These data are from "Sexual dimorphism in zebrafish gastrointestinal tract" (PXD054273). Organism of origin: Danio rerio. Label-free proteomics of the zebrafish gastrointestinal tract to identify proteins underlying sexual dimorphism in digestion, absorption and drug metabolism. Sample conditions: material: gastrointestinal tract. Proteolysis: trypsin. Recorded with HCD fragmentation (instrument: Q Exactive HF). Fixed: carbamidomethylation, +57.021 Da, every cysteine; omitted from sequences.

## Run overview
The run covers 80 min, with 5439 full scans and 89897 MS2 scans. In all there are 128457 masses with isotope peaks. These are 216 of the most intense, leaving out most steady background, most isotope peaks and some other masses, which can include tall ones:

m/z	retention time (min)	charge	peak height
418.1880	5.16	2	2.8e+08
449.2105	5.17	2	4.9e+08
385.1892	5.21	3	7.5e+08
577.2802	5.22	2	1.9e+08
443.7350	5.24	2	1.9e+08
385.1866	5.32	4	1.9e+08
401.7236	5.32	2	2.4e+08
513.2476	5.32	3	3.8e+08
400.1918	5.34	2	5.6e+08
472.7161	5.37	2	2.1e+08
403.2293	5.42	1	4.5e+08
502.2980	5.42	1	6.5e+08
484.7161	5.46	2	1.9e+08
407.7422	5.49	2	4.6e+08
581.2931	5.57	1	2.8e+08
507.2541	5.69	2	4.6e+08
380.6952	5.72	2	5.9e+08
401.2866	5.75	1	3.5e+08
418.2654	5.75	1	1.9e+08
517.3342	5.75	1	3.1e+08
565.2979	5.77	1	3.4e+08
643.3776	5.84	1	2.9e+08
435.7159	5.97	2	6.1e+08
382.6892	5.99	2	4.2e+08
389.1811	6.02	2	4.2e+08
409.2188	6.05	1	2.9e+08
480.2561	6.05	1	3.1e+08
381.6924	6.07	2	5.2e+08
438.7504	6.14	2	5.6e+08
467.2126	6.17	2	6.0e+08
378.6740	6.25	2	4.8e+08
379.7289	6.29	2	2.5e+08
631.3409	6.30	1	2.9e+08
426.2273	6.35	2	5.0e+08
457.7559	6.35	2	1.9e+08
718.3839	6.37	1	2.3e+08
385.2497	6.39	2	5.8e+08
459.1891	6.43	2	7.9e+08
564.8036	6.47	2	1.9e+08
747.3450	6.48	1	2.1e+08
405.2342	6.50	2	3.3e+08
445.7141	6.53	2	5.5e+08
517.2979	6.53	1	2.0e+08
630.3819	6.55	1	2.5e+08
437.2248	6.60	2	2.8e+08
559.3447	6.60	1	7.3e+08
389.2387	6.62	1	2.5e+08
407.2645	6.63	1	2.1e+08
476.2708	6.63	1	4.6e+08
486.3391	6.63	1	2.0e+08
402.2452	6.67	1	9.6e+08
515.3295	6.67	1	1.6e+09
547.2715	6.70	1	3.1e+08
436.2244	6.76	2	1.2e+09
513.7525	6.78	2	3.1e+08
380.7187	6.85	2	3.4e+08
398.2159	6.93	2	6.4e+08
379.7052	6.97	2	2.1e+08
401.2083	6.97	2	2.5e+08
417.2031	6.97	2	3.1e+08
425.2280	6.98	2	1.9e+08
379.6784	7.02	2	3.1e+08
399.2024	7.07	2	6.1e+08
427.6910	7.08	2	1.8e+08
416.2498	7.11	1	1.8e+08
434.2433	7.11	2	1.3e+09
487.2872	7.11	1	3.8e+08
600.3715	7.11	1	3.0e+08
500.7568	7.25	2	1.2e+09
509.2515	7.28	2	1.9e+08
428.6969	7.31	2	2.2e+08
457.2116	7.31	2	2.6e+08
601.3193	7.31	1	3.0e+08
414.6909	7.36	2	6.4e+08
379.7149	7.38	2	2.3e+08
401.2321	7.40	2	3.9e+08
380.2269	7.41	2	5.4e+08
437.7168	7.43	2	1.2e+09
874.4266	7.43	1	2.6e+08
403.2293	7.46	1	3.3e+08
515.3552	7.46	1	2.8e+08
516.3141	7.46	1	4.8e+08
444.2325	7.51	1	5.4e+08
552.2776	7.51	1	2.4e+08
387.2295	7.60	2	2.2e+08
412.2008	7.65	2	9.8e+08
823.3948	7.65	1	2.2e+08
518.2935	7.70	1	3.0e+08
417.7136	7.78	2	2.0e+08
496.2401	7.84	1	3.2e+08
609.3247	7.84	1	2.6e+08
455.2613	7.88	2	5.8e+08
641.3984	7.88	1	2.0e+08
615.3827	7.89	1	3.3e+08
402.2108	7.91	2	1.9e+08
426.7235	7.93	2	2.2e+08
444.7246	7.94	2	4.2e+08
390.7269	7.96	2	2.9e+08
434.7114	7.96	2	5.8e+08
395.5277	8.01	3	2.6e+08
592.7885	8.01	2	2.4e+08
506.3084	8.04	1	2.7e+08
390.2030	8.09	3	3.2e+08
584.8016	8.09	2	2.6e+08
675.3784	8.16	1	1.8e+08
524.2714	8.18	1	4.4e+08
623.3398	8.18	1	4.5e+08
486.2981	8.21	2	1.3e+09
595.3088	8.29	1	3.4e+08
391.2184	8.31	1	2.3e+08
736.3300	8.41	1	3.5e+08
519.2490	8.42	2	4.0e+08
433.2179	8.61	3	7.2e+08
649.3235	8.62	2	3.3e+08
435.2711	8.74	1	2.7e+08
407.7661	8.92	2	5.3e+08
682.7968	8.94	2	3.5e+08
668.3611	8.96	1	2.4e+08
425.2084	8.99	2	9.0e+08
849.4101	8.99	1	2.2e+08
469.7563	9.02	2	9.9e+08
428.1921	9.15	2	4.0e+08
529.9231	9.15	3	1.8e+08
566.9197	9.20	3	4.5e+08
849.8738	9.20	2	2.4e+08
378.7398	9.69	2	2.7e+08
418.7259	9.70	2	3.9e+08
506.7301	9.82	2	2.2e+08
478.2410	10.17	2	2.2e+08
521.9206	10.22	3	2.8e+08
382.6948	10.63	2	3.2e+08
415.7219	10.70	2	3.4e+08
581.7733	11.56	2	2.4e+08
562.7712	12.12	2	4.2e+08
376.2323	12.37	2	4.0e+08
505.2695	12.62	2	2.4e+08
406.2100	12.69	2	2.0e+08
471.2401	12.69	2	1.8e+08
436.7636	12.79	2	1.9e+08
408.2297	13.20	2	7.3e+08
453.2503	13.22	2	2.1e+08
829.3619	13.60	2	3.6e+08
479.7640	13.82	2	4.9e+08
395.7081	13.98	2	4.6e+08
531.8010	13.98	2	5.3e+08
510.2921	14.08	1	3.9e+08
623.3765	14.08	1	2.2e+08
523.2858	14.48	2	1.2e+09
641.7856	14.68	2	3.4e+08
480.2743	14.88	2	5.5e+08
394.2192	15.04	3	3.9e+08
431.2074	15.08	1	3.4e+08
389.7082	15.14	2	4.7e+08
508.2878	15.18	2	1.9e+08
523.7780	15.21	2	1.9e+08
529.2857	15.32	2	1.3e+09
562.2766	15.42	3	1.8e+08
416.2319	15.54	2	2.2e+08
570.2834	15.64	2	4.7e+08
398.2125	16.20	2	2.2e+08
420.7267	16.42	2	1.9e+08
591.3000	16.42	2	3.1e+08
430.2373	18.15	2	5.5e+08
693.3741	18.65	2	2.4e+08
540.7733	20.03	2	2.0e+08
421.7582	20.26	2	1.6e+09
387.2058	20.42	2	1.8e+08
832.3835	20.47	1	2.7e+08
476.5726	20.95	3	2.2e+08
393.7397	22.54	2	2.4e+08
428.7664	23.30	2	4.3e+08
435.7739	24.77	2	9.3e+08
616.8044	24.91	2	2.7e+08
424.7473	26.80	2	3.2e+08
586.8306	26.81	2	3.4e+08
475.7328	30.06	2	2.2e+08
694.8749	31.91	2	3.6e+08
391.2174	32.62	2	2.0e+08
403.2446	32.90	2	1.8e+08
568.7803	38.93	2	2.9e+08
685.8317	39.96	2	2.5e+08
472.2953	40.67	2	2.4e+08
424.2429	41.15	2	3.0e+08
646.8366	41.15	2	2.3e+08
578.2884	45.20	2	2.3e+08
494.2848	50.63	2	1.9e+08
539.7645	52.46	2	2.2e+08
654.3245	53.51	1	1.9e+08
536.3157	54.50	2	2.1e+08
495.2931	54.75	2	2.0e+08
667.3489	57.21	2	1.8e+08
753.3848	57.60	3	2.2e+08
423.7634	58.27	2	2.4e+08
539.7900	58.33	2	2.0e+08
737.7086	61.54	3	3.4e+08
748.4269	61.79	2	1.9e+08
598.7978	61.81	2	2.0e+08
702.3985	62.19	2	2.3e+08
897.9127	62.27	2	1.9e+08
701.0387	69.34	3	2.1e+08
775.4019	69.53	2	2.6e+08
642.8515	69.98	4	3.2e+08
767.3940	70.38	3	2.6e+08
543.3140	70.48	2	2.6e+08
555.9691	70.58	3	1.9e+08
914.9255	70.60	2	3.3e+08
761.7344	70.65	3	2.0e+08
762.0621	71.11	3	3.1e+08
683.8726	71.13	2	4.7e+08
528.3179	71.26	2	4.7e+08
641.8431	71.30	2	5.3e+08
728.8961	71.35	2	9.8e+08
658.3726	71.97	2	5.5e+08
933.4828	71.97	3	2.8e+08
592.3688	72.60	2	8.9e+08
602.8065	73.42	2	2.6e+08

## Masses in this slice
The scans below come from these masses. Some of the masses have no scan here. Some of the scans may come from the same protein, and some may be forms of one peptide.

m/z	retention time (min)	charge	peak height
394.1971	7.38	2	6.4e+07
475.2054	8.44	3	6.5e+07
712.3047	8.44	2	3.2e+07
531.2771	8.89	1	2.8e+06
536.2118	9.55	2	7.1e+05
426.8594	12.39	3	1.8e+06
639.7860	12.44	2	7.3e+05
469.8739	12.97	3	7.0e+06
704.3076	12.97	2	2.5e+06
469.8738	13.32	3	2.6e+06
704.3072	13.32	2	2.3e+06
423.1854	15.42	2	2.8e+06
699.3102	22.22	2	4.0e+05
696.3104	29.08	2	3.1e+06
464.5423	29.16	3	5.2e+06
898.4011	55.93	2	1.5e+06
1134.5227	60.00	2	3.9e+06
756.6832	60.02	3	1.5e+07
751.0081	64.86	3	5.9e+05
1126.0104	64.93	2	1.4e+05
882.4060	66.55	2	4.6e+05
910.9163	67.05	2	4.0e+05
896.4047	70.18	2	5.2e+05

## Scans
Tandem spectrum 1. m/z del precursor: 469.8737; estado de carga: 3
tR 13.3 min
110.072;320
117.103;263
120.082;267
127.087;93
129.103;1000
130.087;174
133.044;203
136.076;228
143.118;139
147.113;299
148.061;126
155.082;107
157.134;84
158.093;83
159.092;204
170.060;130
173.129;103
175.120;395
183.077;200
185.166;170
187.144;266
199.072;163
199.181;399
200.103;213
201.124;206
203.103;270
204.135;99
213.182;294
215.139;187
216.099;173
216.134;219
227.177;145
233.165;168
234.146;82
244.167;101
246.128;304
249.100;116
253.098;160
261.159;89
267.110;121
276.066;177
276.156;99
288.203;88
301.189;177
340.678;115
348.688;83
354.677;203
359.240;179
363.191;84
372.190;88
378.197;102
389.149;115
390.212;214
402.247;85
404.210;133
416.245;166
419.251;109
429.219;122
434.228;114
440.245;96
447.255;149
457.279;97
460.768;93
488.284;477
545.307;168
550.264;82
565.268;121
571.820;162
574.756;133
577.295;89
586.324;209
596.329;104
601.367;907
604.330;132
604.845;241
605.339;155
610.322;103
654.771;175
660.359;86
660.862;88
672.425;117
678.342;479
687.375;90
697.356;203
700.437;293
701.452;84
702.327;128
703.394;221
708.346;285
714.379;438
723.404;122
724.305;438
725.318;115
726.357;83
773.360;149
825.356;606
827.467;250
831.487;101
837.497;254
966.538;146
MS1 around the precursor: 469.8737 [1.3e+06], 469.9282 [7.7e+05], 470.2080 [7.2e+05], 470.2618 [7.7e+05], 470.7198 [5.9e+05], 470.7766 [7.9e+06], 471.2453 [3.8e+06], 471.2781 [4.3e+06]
Explained peaks:
148.061  y1
276.156  y2
363.191  y3
434.228  y4
565.268  y5
702.327  y6
773.360  y7
574.756  y10++
654.771  y11++
110.072  imm(H)
133.044  imm(C(cam))
Ranking:
1. VCDLM[+15.9949]AHMASKE, 90%
Protein: Glyceraldehyde-3-phosphate dehydrogenase (gapdh, Q5XJ10)
Likely interfering peptide: AQNKEHVIEALR [z=3] - y1 175.120, b2 200.103, y2 288.203, y3 359.240, y4 488.284, y5 601.367, y6 700.437, b6 708.346, y7 837.497, y8 966.538

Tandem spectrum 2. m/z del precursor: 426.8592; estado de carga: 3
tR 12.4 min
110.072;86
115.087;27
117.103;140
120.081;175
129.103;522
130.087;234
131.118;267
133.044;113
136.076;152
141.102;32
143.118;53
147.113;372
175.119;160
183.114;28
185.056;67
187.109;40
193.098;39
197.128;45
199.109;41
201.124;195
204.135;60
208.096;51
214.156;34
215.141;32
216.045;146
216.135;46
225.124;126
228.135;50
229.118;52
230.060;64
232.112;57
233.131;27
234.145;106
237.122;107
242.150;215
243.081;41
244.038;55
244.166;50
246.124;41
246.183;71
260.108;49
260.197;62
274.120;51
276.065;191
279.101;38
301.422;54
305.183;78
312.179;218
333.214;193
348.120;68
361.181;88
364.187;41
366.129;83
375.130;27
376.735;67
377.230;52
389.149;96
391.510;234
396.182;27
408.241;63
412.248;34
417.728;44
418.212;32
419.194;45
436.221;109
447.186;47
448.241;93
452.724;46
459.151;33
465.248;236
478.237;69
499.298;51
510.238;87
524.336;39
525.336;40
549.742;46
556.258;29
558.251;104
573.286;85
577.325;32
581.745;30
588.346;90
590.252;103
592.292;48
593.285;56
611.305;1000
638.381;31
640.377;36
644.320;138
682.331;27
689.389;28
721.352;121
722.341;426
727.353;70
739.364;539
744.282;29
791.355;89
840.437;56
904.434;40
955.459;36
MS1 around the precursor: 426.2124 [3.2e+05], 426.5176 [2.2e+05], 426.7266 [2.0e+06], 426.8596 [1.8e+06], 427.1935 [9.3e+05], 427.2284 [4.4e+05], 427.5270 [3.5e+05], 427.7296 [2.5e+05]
Compared with scan 1, this peptide measures about 129.04 Da lighter. Shifted by that mass: scan 1's y2 to 147.113 (y1 here), y3 to 234.145 (y2 here), y4 to 305.183 (y3 here), y5 to 436.221 (y4 here), y6 to 573.286 (y5 here).
Explained peaks:
147.113  y1
234.145  y2
305.183  y3
436.221  y4
573.286  y5
644.320  y6
791.355  y7
396.182  y7++
904.434  y8
452.724  y8++
510.238  y9++
590.252  y10++
260.108  b2
375.130  b3
129.103  y1-H2O
130.087  y1-NH3
216.135  y2-H2O
418.212  y4-H2O
419.194  y4-NH3
556.258  y5-NH3
727.353  y7-CH4SO
840.437  y8-CH4SO
478.237  y9-CH4SO++
558.251  y10-CH4SO++
581.745  y10-NH3++
232.112  a2
110.072  imm(H)
133.044  imm(C(cam))
Ranking:
1. VCDLM[+15.9949]AHMASK, 99%
Protein: Glyceraldehyde-3-phosphate dehydrogenase (gapdh, Q5XJ10)

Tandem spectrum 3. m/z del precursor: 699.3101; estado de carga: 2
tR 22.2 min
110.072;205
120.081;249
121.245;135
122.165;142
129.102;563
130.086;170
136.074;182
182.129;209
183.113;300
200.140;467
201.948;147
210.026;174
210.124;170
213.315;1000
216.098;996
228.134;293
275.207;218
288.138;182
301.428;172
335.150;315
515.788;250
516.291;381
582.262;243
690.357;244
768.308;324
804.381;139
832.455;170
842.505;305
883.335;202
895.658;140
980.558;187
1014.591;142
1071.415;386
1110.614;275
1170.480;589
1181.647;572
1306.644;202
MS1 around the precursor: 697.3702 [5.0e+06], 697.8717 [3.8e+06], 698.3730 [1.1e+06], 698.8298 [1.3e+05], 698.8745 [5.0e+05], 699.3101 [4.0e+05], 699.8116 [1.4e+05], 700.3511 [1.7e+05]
Explained peaks:
335.150  y2
768.308  y6
883.335  y7
1071.415  y9
1170.480  y10
228.134  b2
210.124  b2-H2O
200.140  a2
120.081  imm(F)
Ranking:
1. QVVSTDFNGDCR, 90%
Protein: Glyceraldehyde-3-phosphate dehydrogenase (gapdh, Q5XJ10)

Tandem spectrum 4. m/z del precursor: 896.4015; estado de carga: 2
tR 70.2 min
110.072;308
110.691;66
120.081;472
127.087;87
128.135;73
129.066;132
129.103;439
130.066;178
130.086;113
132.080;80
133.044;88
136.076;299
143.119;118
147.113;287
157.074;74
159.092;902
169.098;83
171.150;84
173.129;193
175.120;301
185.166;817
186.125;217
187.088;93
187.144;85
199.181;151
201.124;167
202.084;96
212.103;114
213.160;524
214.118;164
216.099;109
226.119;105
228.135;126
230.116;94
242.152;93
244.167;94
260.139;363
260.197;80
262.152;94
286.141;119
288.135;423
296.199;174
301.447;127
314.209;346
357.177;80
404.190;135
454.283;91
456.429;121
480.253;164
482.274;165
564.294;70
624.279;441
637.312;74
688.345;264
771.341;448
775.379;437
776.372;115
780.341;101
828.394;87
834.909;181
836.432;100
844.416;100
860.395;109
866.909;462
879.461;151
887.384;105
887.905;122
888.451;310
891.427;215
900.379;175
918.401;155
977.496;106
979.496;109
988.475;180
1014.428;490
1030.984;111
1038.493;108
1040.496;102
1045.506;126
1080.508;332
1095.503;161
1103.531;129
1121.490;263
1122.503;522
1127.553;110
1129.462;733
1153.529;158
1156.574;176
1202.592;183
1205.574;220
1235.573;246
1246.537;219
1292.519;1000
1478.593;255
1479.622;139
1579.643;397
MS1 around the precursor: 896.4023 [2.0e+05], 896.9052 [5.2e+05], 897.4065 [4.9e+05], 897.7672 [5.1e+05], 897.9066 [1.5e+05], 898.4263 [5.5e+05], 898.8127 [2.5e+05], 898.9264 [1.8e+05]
Explained peaks:
175.120  y1
404.190  y3
624.279  y5
771.341  y6
900.379  y7
1014.428  y8
1129.462  y9
1292.519  y10
1478.593  y11
1579.643  y12
213.160  b2
314.209  b3
296.199  b3-H2O
482.274  b4-H2O
185.166  a2
887.384  p-H2O++
887.905  p-NH3++
173.129  int(VT-CO)
201.124  int(VT)
260.139  int(TW-CO)
288.135  int(TW)
120.081  imm(F)
136.076  imm(Y)
159.092  imm(W)
Ranking:
1. LVTWYDNEFGYS[+27.9949]NR, 85%
Protein: Glyceraldehyde-3-phosphate dehydrogenase (gapdh, Q5XJ10)

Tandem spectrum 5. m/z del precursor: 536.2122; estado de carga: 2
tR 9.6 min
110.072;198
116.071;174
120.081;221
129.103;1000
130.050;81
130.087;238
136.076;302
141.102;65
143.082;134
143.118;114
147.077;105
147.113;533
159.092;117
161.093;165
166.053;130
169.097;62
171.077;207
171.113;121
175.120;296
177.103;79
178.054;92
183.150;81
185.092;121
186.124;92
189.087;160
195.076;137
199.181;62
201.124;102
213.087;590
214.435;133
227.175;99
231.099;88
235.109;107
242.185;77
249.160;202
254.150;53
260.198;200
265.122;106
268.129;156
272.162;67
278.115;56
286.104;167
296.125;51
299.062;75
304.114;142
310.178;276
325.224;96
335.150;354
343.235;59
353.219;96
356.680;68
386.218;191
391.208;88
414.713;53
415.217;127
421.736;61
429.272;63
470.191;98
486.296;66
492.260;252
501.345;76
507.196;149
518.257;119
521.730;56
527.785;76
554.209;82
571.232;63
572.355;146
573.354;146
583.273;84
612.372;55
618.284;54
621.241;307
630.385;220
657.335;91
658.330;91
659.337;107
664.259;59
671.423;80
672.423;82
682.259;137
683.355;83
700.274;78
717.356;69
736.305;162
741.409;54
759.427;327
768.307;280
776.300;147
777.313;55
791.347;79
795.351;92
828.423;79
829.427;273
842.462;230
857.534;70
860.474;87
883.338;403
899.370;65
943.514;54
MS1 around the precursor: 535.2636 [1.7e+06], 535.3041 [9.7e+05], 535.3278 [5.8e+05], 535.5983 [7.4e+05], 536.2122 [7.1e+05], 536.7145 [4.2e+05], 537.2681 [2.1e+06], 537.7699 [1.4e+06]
Against scan 3, the neutral mass is about 326.20 Da lighter. The peaks in common include that scan's y2, y6 and y7.
Explained peaks:
175.120  y1
335.150  y2
507.196  y4
621.241  y5
768.307  y6
883.338  y7
189.087  b2
304.114  b3
171.077  b2-H2O
286.104  b3-H2O
161.093  a2
120.081  imm(F)
Ranking:
1. STDFNGDCR, 99%
Protein: Glyceraldehyde-3-phosphate dehydrogenase (gapdh, Q5XJ10)

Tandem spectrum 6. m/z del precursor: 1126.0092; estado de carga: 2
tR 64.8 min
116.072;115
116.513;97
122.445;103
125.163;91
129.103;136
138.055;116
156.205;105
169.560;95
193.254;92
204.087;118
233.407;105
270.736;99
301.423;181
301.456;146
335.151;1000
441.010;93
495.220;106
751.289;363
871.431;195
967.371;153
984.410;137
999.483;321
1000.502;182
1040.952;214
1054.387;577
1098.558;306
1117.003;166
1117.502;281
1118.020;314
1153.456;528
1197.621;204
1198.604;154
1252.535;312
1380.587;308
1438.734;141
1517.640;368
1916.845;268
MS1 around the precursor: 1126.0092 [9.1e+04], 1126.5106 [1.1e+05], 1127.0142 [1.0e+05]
Explained peaks:
335.151  y2
751.289  y6
967.371  y8
1054.387  y9
1153.456  y10
1252.535  y11
1380.587  y12
1517.640  y13
984.410  y17++
1040.952  y18++
871.431  b8
999.483  b9
1098.558  b10
1197.621  b11
1916.845  b18
1117.003  p-H2O++
1117.502  p-NH3++
Ranking:
1. GILGYTEHQVVSTDFN[-17.0265]GDCR, 70%
Protein: Glyceraldehyde-3-phosphate dehydrogenase (gapdh, Q5XJ10), if the peptide is right

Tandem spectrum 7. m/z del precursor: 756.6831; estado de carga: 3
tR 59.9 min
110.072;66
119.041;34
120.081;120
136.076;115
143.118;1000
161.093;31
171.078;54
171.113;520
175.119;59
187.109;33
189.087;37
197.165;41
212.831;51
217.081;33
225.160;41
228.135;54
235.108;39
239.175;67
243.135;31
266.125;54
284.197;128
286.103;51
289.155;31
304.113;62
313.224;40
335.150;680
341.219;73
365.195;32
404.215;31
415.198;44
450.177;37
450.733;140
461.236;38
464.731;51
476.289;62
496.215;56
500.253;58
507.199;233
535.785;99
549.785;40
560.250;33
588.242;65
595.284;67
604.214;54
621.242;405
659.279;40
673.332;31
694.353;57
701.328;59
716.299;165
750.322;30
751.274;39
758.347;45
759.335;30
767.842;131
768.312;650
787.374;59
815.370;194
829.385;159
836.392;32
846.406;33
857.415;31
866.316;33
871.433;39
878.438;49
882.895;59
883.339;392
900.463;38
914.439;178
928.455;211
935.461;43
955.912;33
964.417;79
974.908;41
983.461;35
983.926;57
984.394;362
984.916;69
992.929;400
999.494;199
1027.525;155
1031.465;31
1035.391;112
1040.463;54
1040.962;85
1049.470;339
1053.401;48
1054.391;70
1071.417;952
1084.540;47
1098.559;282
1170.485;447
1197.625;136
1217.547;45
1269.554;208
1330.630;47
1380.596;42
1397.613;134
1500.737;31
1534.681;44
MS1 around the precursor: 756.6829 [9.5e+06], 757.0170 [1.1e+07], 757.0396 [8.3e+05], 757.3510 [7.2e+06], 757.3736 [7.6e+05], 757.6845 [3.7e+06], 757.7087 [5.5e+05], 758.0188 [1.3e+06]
Relative to scan 3, the neutral mass is about 870.42 Da heavier. Shared peaks include that scan's y2, y6, y7, y9 and y10. Moved by the same mass: that scan's b2 to 1098.559 (b10 here).
Explained peaks:
175.119  y1
335.150  y2
450.177  y3
507.199  y4
621.242  y5
768.312  y6
883.339  y7
984.394  y8
1071.417  y9
1170.485  y10
1269.554  y11
1397.613  y12
1534.681  y13
767.842  y13++
964.417  y16++
992.929  y17++
1049.470  y18++
171.113  b2
284.197  b3
341.219  b4
871.433  b8
999.494  b9
500.253  b9++
1098.559  b10
549.785  b10++
1197.625  b11
1500.737  b14
217.081  y3-NH3++
604.214  y5-NH3
866.316  y7-NH3
1053.401  y9-H2O
1054.391  y9-NH3
1380.596  y12-NH3
955.912  y16-NH3++
983.926  y17-H2O++
1040.463  y18-H2O++
1040.962  y18-NH3++
143.118  a2
313.224  a4
161.093  int(ST-CO)
171.078  int(ST-H2O)
187.109  int(VS)
189.087  int(ST)
228.135  int(QV)
266.125  int(HQ)
286.103  int(STD-H2O)
304.113  int(STD)
365.195  int(HQV)
496.215  int(TEHQ)
110.072  imm(H)
120.081  imm(F)
136.076  imm(Y)
Ranking:
1. GILGYTEHQVVSTDFNGDCR, 99%
Protein: Glyceraldehyde-3-phosphate dehydrogenase (gapdh, Q5XJ10)

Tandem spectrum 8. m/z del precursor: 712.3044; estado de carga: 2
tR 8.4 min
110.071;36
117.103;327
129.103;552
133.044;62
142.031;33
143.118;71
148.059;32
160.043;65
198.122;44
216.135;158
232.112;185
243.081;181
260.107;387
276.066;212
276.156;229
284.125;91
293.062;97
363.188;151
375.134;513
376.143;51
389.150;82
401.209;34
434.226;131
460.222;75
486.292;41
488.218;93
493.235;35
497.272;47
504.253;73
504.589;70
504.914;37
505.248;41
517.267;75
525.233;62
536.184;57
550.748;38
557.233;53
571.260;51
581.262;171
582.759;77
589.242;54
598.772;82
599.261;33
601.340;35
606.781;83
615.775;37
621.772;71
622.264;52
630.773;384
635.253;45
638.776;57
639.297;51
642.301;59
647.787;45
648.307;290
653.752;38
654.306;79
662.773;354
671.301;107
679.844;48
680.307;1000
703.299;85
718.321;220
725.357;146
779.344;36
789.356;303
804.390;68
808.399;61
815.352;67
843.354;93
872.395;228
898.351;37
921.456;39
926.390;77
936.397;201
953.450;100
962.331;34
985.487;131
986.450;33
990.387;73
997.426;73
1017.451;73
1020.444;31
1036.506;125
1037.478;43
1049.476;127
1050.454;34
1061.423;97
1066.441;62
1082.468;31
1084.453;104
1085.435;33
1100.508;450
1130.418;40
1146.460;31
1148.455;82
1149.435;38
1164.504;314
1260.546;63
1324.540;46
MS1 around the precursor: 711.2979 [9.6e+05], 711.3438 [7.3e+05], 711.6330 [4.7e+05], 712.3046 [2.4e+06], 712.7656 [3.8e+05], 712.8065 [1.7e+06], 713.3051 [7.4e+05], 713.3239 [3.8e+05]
Compared with scan 1, this peptide measures about 15.99 Da heavier. The peaks in common include that scan's y1, y2, y3 and y4. Shifted by that mass, divided by the ion's charge: scan 1's y5 to 581.262, y6 to 718.321, y7 to 789.356, y10++ to 582.759, y11++ to 662.773.
Explained peaks:
148.059  y1
276.156  y2
363.188  y3
434.226  y4
581.262  y5
718.321  y6
789.356  y7
936.397  y8
1049.476  y9
1164.504  y10
582.759  y10++
1324.540  y11
662.773  y11++
260.107  b2
375.134  b3
488.218  b4
635.253  b5
843.354  b7
990.387  b8
1061.423  b9
1148.455  b10
638.776  b11++
725.357  y7-CH4SO
872.395  y8-CH4SO
1100.508  y10-CH4SO
1260.546  y11-CH4SO
630.773  y11-CH4SO++
926.390  b8-CH4SO
997.426  b9-CH4SO
1084.453  b10-CH4SO
232.112  a2
460.222  a4
815.352  a7
680.307  p-CH4SO++
703.299  p-H2O++
389.150  int(CDL)
536.184  int(CDLM[+15.9949])
110.071  imm(H)
133.044  imm(C(cam))
Ranking:
1. VCDLM[+15.9949]AHM[+15.9949]ASKE, 99%
Protein: Glyceraldehyde-3-phosphate dehydrogenase (gapdh, Q5XJ10)

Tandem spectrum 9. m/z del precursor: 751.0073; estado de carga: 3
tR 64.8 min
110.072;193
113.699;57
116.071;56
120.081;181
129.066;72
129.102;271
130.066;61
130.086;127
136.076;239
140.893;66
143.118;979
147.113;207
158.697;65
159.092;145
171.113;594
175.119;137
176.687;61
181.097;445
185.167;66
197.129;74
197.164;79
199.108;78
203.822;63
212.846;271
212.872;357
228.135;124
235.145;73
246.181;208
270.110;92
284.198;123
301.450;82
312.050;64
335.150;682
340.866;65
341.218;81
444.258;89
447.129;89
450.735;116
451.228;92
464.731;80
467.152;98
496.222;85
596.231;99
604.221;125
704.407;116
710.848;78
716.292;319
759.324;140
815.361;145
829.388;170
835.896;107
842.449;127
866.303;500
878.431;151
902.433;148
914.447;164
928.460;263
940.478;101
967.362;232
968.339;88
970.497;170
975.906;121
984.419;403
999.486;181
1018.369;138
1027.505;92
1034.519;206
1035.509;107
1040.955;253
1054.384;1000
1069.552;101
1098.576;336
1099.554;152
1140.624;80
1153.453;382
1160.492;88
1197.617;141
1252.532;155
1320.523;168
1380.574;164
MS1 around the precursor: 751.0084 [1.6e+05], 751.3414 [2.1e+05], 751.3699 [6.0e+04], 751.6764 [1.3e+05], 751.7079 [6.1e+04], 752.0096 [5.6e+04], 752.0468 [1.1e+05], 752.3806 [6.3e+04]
Compared with scan 7, this peptide measures about 17.03 Da lighter. The peaks in common include that scan's b2, b3, b4, b9, b10, b11, y1 and y2. Shifted by that mass: scan 7's y5 to 604.221, y7 to 866.303, y8 to 967.362, y9 to 1054.384, y10 to 1153.453.
Explained peaks:
175.119  y1
335.150  y2
604.221  y5
866.303  y7
967.362  y8
1054.384  y9
1153.453  y10
1252.532  y11
1380.574  y12
759.324  y13++
984.419  y17++
1040.955  y18++
171.113  b2
284.198  b3
341.218  b4
999.486  b9
1098.576  b10
1197.617  b11
975.906  y17-NH3++
143.118  a2
228.135  int(QV)
110.072  imm(H)
120.081  imm(F)
136.076  imm(Y)
Ranking:
1. GILGYTEHQVVSTDFN[-17.0265]GDCR, 70%
Protein: Glyceraldehyde-3-phosphate dehydrogenase (gapdh, Q5XJ10), if the peptide is right

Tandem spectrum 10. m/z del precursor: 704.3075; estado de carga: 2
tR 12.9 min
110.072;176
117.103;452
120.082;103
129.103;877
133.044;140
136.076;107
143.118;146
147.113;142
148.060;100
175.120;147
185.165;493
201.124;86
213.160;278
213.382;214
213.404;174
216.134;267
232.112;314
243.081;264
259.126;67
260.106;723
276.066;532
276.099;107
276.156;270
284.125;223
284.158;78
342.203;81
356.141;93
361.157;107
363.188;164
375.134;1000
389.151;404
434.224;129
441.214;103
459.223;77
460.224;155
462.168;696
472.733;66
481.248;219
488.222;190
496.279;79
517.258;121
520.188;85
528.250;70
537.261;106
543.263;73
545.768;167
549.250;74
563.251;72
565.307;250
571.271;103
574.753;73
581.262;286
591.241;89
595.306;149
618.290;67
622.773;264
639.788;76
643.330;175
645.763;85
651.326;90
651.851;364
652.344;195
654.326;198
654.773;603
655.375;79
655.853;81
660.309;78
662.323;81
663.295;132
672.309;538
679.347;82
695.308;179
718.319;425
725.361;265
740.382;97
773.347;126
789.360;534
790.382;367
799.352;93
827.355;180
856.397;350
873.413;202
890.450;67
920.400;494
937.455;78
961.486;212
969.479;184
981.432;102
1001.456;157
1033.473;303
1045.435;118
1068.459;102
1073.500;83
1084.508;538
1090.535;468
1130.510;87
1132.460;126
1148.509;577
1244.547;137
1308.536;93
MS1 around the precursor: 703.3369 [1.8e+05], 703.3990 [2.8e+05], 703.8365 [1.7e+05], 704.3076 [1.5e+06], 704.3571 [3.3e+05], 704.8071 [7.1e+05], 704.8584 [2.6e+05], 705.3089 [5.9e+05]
The same neutral mass as scan 1, in a different charge state and at about the same time. A modification may sit on another residue here, which would move the fragments between the two sites. Recurring here: that scan's y1, y2, y3, y4, y10++ and y11++.
Explained peaks:
148.060  y1
276.156  y2
363.188  y3
434.224  y4
581.262  y5
718.319  y6
789.360  y7
920.400  y8
1033.473  y9
1148.509  y10
574.753  y10++
1308.536  y11
654.773  y11++
260.106  b2
375.134  b3
488.222  b4
827.355  b7
1045.435  b9
1132.460  b10
259.126  y2-NH3
563.251  y5-H2O
654.326  y6-CH4SO
725.361  y7-CH4SO
856.397  y8-CH4SO
969.479  y9-CH4SO
1084.508  y10-CH4SO
1130.510  y10-H2O
1244.547  y11-CH4SO
622.773  y11-CH4SO++
645.763  y11-H2O++
981.432  b9-CH4SO
1068.459  b10-CH4SO
232.112  a2
460.224  a4
672.309  p-CH4SO++
695.308  p-H2O++
356.141  int(AHM[+15.9949])
389.151  int(CDL)
520.188  int(CDLM)
110.072  imm(H)
133.044  imm(C(cam))
Ranking:
1. VCDLMAHM[+15.9949]ASKE, 99%
Protein: Glyceraldehyde-3-phosphate dehydrogenase (gapdh, Q5XJ10)

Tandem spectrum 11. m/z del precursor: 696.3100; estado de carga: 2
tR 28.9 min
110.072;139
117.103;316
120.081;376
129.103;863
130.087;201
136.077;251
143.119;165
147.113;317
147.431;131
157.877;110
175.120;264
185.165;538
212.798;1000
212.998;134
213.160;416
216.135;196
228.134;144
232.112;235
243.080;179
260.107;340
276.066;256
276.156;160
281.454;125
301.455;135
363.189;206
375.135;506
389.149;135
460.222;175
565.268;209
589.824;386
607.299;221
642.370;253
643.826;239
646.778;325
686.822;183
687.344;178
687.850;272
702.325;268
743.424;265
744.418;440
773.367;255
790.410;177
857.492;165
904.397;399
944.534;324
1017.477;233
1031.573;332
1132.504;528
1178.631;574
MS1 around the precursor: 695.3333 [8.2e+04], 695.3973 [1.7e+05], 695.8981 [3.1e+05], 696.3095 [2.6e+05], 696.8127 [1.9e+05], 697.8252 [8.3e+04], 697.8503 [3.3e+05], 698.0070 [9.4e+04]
Compared with scan 1, the neutral mass is about 15.99 Da lighter. The peaks in common include that scan's y2, y3, y5, y6 and y7. Shifted by that mass, divided by the ion's charge: scan 1's y11++ to 646.778.
Explained peaks:
276.156  y2
363.189  y3
565.268  y5
702.325  y6
773.367  y7
904.397  y8
1017.477  y9
1132.504  y10
646.778  y11++
260.107  b2
375.135  b3
232.112  a2
389.149  int(CDL)
110.072  imm(H)
Ranking:
1. VCDLMAHMASKE, 99%
Protein: Glyceraldehyde-3-phosphate dehydrogenase (gapdh, Q5XJ10)

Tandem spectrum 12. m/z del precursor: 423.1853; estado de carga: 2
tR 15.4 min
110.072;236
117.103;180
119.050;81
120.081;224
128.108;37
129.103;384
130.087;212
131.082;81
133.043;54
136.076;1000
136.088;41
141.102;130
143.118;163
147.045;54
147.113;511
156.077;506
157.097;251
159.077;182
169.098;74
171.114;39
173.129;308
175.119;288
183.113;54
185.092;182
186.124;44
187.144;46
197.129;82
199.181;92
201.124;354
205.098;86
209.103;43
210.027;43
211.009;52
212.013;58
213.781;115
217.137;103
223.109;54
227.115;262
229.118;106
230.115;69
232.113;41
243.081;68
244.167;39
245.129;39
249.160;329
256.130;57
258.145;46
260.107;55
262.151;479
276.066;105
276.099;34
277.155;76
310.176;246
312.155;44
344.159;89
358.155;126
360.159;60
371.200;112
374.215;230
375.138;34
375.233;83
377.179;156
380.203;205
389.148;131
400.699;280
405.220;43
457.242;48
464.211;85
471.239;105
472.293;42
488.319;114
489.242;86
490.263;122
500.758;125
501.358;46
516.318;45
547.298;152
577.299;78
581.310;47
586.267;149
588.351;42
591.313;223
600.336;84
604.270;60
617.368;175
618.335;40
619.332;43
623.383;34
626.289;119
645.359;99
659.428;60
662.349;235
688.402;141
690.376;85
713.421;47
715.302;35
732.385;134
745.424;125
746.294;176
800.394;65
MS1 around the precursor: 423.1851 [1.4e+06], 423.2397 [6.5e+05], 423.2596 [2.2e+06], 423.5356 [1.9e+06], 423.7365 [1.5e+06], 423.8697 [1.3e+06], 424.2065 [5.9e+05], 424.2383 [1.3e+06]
Relative to scan 11, this peptide measures about 546.25 Da lighter. Recurring here: that scan's b2 and b3. Shifted by that mass: scan 11's y6 to 156.077 (y1 here), y7 to 227.115 (y2 here), y8 to 358.155 (y3 here), y9 to 471.239 (y4 here), y10 to 586.267 (y5 here).
Explained peaks:
156.077  y1
227.115  y2
358.155  y3
471.239  y4
586.267  y5
746.294  y6
260.107  b2
375.138  b3
209.103  y2-H2O
232.113  a2
110.072  imm(H)
133.043  imm(C(cam))
Ranking:
1. VCDLMAH, 90%
Protein: Glyceraldehyde-3-phosphate dehydrogenase (gapdh, Q5XJ10)

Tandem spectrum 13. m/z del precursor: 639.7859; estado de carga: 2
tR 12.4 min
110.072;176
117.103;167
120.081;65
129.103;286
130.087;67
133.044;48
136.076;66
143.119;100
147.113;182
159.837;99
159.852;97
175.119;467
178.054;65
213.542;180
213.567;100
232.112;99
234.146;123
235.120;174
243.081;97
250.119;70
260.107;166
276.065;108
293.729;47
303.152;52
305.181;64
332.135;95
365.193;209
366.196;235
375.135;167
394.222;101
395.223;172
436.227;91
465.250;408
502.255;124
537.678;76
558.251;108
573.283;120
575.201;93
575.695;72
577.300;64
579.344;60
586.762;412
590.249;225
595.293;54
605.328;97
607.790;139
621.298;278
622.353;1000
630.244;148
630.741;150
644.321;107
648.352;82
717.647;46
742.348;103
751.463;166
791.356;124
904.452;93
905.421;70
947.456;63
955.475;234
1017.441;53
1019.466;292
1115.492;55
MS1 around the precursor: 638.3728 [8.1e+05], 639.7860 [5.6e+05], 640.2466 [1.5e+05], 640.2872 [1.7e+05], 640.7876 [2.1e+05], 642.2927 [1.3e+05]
Same neutral mass as scan 2, in a different charge state and at about the same time. The peaks in common include that scan's y1, y2, y3, y4, y5, y6, y7 and y10++.
Explained peaks:
147.113  y1
234.146  y2
305.181  y3
436.227  y4
573.283  y5
644.321  y6
791.356  y7
1019.466  y9
590.249  y10++
260.107  b2
375.135  b3
129.103  y1-H2O
130.087  y1-NH3
955.475  y9-CH4SO
558.251  y10-CH4SO++
232.112  a2
607.790  p-CH4SO++
110.072  imm(H)
133.044  imm(C(cam))
Ranking:
1. VCDLM[+15.9949]AHMASK, 99%
Protein: Glyceraldehyde-3-phosphate dehydrogenase (gapdh, Q5XJ10)

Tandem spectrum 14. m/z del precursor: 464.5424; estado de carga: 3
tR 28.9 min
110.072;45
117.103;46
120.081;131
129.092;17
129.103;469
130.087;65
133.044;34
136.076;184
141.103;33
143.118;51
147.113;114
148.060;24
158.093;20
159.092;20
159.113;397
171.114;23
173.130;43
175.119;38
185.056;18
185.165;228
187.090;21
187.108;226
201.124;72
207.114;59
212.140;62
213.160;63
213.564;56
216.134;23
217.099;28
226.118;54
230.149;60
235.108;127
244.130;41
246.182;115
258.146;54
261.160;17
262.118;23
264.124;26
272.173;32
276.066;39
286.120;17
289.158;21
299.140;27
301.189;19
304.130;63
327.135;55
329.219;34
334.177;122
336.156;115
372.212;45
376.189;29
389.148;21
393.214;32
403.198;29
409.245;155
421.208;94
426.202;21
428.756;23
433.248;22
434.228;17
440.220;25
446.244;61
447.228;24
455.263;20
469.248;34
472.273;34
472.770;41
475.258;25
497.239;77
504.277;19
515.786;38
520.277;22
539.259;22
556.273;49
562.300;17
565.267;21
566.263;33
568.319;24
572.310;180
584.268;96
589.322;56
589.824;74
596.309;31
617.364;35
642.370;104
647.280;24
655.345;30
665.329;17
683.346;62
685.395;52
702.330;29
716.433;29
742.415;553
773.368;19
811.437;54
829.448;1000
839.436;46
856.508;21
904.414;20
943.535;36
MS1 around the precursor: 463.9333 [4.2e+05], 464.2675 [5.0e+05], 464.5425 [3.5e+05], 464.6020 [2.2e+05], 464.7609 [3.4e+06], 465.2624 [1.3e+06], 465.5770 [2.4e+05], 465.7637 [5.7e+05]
The same neutral mass as scan 11, at another charge and at about the same time. The peaks in common include that scan's y5, y6, y7 and y8.
Explained peaks:
148.060  y1
434.228  y4
565.267  y5
702.330  y6
773.368  y7
904.414  y8
258.146  y2-H2O
110.072  imm(H)
133.044  imm(C(cam))
Ranking:
1. VCDLMAHMASKE, 90%
Protein: Glyceraldehyde-3-phosphate dehydrogenase (gapdh, Q5XJ10)

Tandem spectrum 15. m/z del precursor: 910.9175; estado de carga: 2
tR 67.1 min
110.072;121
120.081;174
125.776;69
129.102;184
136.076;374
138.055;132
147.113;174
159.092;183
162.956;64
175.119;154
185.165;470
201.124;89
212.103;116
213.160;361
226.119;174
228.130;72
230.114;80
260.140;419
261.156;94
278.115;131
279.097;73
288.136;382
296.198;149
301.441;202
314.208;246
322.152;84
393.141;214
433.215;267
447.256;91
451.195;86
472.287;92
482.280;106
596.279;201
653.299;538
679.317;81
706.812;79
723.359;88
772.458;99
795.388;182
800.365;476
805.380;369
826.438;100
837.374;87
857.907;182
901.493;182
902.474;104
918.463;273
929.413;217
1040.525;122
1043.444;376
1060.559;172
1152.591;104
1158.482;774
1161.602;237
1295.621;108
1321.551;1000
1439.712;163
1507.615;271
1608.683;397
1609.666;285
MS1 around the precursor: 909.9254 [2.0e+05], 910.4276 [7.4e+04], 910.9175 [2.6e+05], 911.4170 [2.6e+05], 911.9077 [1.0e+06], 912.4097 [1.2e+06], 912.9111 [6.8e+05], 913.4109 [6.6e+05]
Explained peaks: none
Ranking: unidentified

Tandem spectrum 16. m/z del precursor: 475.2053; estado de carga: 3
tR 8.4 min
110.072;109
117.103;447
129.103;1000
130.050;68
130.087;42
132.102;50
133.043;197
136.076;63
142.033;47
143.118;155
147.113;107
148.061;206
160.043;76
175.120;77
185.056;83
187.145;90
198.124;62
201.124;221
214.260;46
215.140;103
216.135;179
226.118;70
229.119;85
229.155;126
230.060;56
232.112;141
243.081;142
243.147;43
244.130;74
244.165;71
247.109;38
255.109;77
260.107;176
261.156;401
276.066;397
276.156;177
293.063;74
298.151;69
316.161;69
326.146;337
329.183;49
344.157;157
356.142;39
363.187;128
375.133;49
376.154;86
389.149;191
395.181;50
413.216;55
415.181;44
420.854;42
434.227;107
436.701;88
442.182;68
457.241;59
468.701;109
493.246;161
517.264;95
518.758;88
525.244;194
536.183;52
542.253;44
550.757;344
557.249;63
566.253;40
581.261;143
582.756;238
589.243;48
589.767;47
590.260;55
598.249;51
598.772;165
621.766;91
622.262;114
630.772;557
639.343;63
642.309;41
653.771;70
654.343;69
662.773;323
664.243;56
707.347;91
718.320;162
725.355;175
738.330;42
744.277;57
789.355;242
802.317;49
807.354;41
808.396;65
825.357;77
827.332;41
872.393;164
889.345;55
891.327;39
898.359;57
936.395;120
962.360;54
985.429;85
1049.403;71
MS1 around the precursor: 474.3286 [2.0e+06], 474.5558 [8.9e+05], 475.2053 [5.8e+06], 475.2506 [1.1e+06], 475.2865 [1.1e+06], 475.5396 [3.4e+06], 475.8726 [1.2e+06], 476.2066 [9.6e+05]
The same neutral mass as scan 8, in a different charge state and at about the same time. Shared peaks include that scan's y3, y4, y5, y6, y7, y8, y10++ and y11++.
Explained peaks:
148.061  y1
276.156  y2
363.187  y3
434.227  y4
581.261  y5
718.320  y6
789.355  y7
395.181  y7++
936.395  y8
468.701  y8++
525.244  y9++
582.756  y10++
662.773  y11++
442.182  y11+++
260.107  b2
375.133  b3
130.050  y1-H2O
517.264  y5-CH4SO
725.355  y7-CH4SO
872.393  y8-CH4SO
436.701  y8-CH4SO++
493.246  y9-CH4SO++
550.757  y10-CH4SO++
630.772  y11-CH4SO++
653.771  y11-H2O++
232.112  a2
356.142  int(M[+15.9949]AH)
376.154  int(DLM[+15.9949])
389.149  int(CDL)
536.183  int(CDLM[+15.9949])
110.072  imm(H)
133.043  imm(C(cam))
Ranking:
1. VCDLM[+15.9949]AHM[+15.9949]ASKE, 99%
Protein: Glyceraldehyde-3-phosphate dehydrogenase (gapdh, Q5XJ10)

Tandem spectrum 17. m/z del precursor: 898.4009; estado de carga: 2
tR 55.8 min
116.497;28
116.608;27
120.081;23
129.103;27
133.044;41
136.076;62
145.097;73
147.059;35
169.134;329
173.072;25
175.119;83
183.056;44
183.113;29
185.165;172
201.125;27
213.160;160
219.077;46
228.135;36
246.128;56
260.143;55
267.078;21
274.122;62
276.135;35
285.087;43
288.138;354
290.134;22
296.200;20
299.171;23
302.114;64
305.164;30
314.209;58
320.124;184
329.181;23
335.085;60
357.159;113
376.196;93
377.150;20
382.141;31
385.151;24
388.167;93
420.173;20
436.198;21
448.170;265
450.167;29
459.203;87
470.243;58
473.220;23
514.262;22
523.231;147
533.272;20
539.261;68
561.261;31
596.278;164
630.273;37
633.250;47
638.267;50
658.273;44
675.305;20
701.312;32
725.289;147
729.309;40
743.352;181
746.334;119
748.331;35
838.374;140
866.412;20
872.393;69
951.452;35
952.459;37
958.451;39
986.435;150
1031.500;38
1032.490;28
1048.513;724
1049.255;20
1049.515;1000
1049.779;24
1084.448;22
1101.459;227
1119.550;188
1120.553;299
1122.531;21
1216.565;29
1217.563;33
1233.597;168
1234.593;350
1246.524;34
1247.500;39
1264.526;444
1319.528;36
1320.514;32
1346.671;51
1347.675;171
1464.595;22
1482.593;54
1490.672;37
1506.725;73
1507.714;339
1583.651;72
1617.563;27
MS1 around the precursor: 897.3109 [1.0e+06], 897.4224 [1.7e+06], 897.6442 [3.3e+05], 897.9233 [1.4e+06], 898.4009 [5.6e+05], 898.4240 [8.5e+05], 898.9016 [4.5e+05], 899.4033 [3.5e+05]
Compared with scan 4, the neutral mass is about 4.00 Da heavier. Shared peaks include scan 4's b2, b3 and y1. Moved by the same mass: scan 4's y11 to 1482.593, y12 to 1583.651.
Explained peaks:
175.119  y1
376.196  y3
539.261  y4
596.278  y5
743.352  y6
872.393  y7
986.435  y8
1101.459  y9
1264.526  y10
1482.593  y11
1583.651  y12
213.160  b2
314.209  b3
1084.448  y9-NH3
1246.524  y10-H2O
1247.500  y10-NH3
1464.595  y11-H2O
296.200  b3-H2O
514.262  b4-H2O
185.165  a2
120.081  imm(F)
136.076  imm(Y)
Ranking:
1. LVTW[+31.9898]YDNEFGYSNR, 90%
Protein: Glyceraldehyde-3-phosphate dehydrogenase (gapdh, Q5XJ10)

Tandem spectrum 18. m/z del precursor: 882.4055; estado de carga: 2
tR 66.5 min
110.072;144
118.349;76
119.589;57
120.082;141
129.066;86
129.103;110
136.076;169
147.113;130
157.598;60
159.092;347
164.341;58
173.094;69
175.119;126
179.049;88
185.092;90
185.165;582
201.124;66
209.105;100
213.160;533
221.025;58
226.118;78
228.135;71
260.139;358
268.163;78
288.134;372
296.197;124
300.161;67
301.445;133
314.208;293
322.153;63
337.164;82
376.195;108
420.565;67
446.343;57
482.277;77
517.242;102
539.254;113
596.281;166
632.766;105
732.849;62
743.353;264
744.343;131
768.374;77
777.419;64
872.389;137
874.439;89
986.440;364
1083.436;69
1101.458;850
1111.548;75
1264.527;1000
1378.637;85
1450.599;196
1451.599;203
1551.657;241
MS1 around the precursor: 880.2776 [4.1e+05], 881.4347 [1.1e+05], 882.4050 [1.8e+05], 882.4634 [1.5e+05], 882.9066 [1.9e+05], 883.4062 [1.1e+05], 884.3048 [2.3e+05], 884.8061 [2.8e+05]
Against scan 4, this peptide measures about 27.99 Da lighter. The peaks in common include that scan's b2, b3 and y1. Shifted by that mass: scan 4's y3 to 376.195, y5 to 596.281, y6 to 743.353, y7 to 872.389, y8 to 986.440.
Explained peaks:
175.119  y1
376.195  y3
539.254  y4
596.281  y5
743.353  y6
872.389  y7
986.440  y8
1101.458  y9
1264.527  y10
632.766  y10++
1450.599  y11
1551.657  y12
213.160  b2
314.208  b3
296.197  b3-H2O
482.277  b4-H2O
185.165  a2
201.124  int(VT)
260.139  int(TW-CO)
288.134  int(TW)
120.082  imm(F)
136.076  imm(Y)
159.092  imm(W)
1451.599  y11 iso1
Ranking:
1. LVTWYDNEFGYSNR, 99%
Protein: Glyceraldehyde-3-phosphate dehydrogenase (gapdh, Q5XJ10)

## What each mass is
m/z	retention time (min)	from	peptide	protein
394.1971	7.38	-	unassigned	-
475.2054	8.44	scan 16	VCDLM[+15.9949]AHM[+15.9949]ASKE	gapdh
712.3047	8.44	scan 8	VCDLM[+15.9949]AHM[+15.9949]ASKE	gapdh
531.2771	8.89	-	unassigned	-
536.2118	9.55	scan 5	STDFNGDCR	gapdh
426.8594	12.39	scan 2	VCDLM[+15.9949]AHMASK	gapdh
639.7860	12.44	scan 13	VCDLM[+15.9949]AHMASK	gapdh
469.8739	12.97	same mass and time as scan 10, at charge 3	VCDLMAHM[+15.9949]ASKE	gapdh
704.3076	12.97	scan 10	VCDLMAHM[+15.9949]ASKE	gapdh
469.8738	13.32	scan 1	VCDLM[+15.9949]AHMASKE	gapdh
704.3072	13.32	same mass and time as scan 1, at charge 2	VCDLM[+15.9949]AHMASKE	gapdh
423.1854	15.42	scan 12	VCDLMAH	gapdh
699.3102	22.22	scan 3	QVVSTDFNGDCR	gapdh
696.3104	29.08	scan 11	VCDLMAHMASKE	gapdh
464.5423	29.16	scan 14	VCDLMAHMASKE	gapdh
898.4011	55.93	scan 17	LVTW[+31.9898]YDNEFGYSNR	gapdh
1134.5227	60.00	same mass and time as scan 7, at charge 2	GILGYTEHQVVSTDFNGDCR	gapdh
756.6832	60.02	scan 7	GILGYTEHQVVSTDFNGDCR	gapdh
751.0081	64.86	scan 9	GILGYTEHQVVSTDFN[-17.0265]GDCR (uncertain)	gapdh, if the peptide is right
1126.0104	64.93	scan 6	GILGYTEHQVVSTDFN[-17.0265]GDCR (uncertain)	gapdh, if the peptide is right
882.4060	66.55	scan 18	LVTWYDNEFGYSNR	gapdh
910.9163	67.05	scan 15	unassigned	-
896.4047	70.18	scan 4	LVTWYDNEFGYS[+27.9949]NR	gapdh

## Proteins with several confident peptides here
- Scans 1, 2, 3, 4, 5, 7, 8, 10, 11, 12, 13, 14, 16, 17 and 18: 7 peptides of Glyceraldehyde-3-phosphate dehydrogenase (gapdh, Q5XJ10). These scans cover residues 270-289 and 308-333 of its 333 residues. Scans 6 and 9 may belong here too.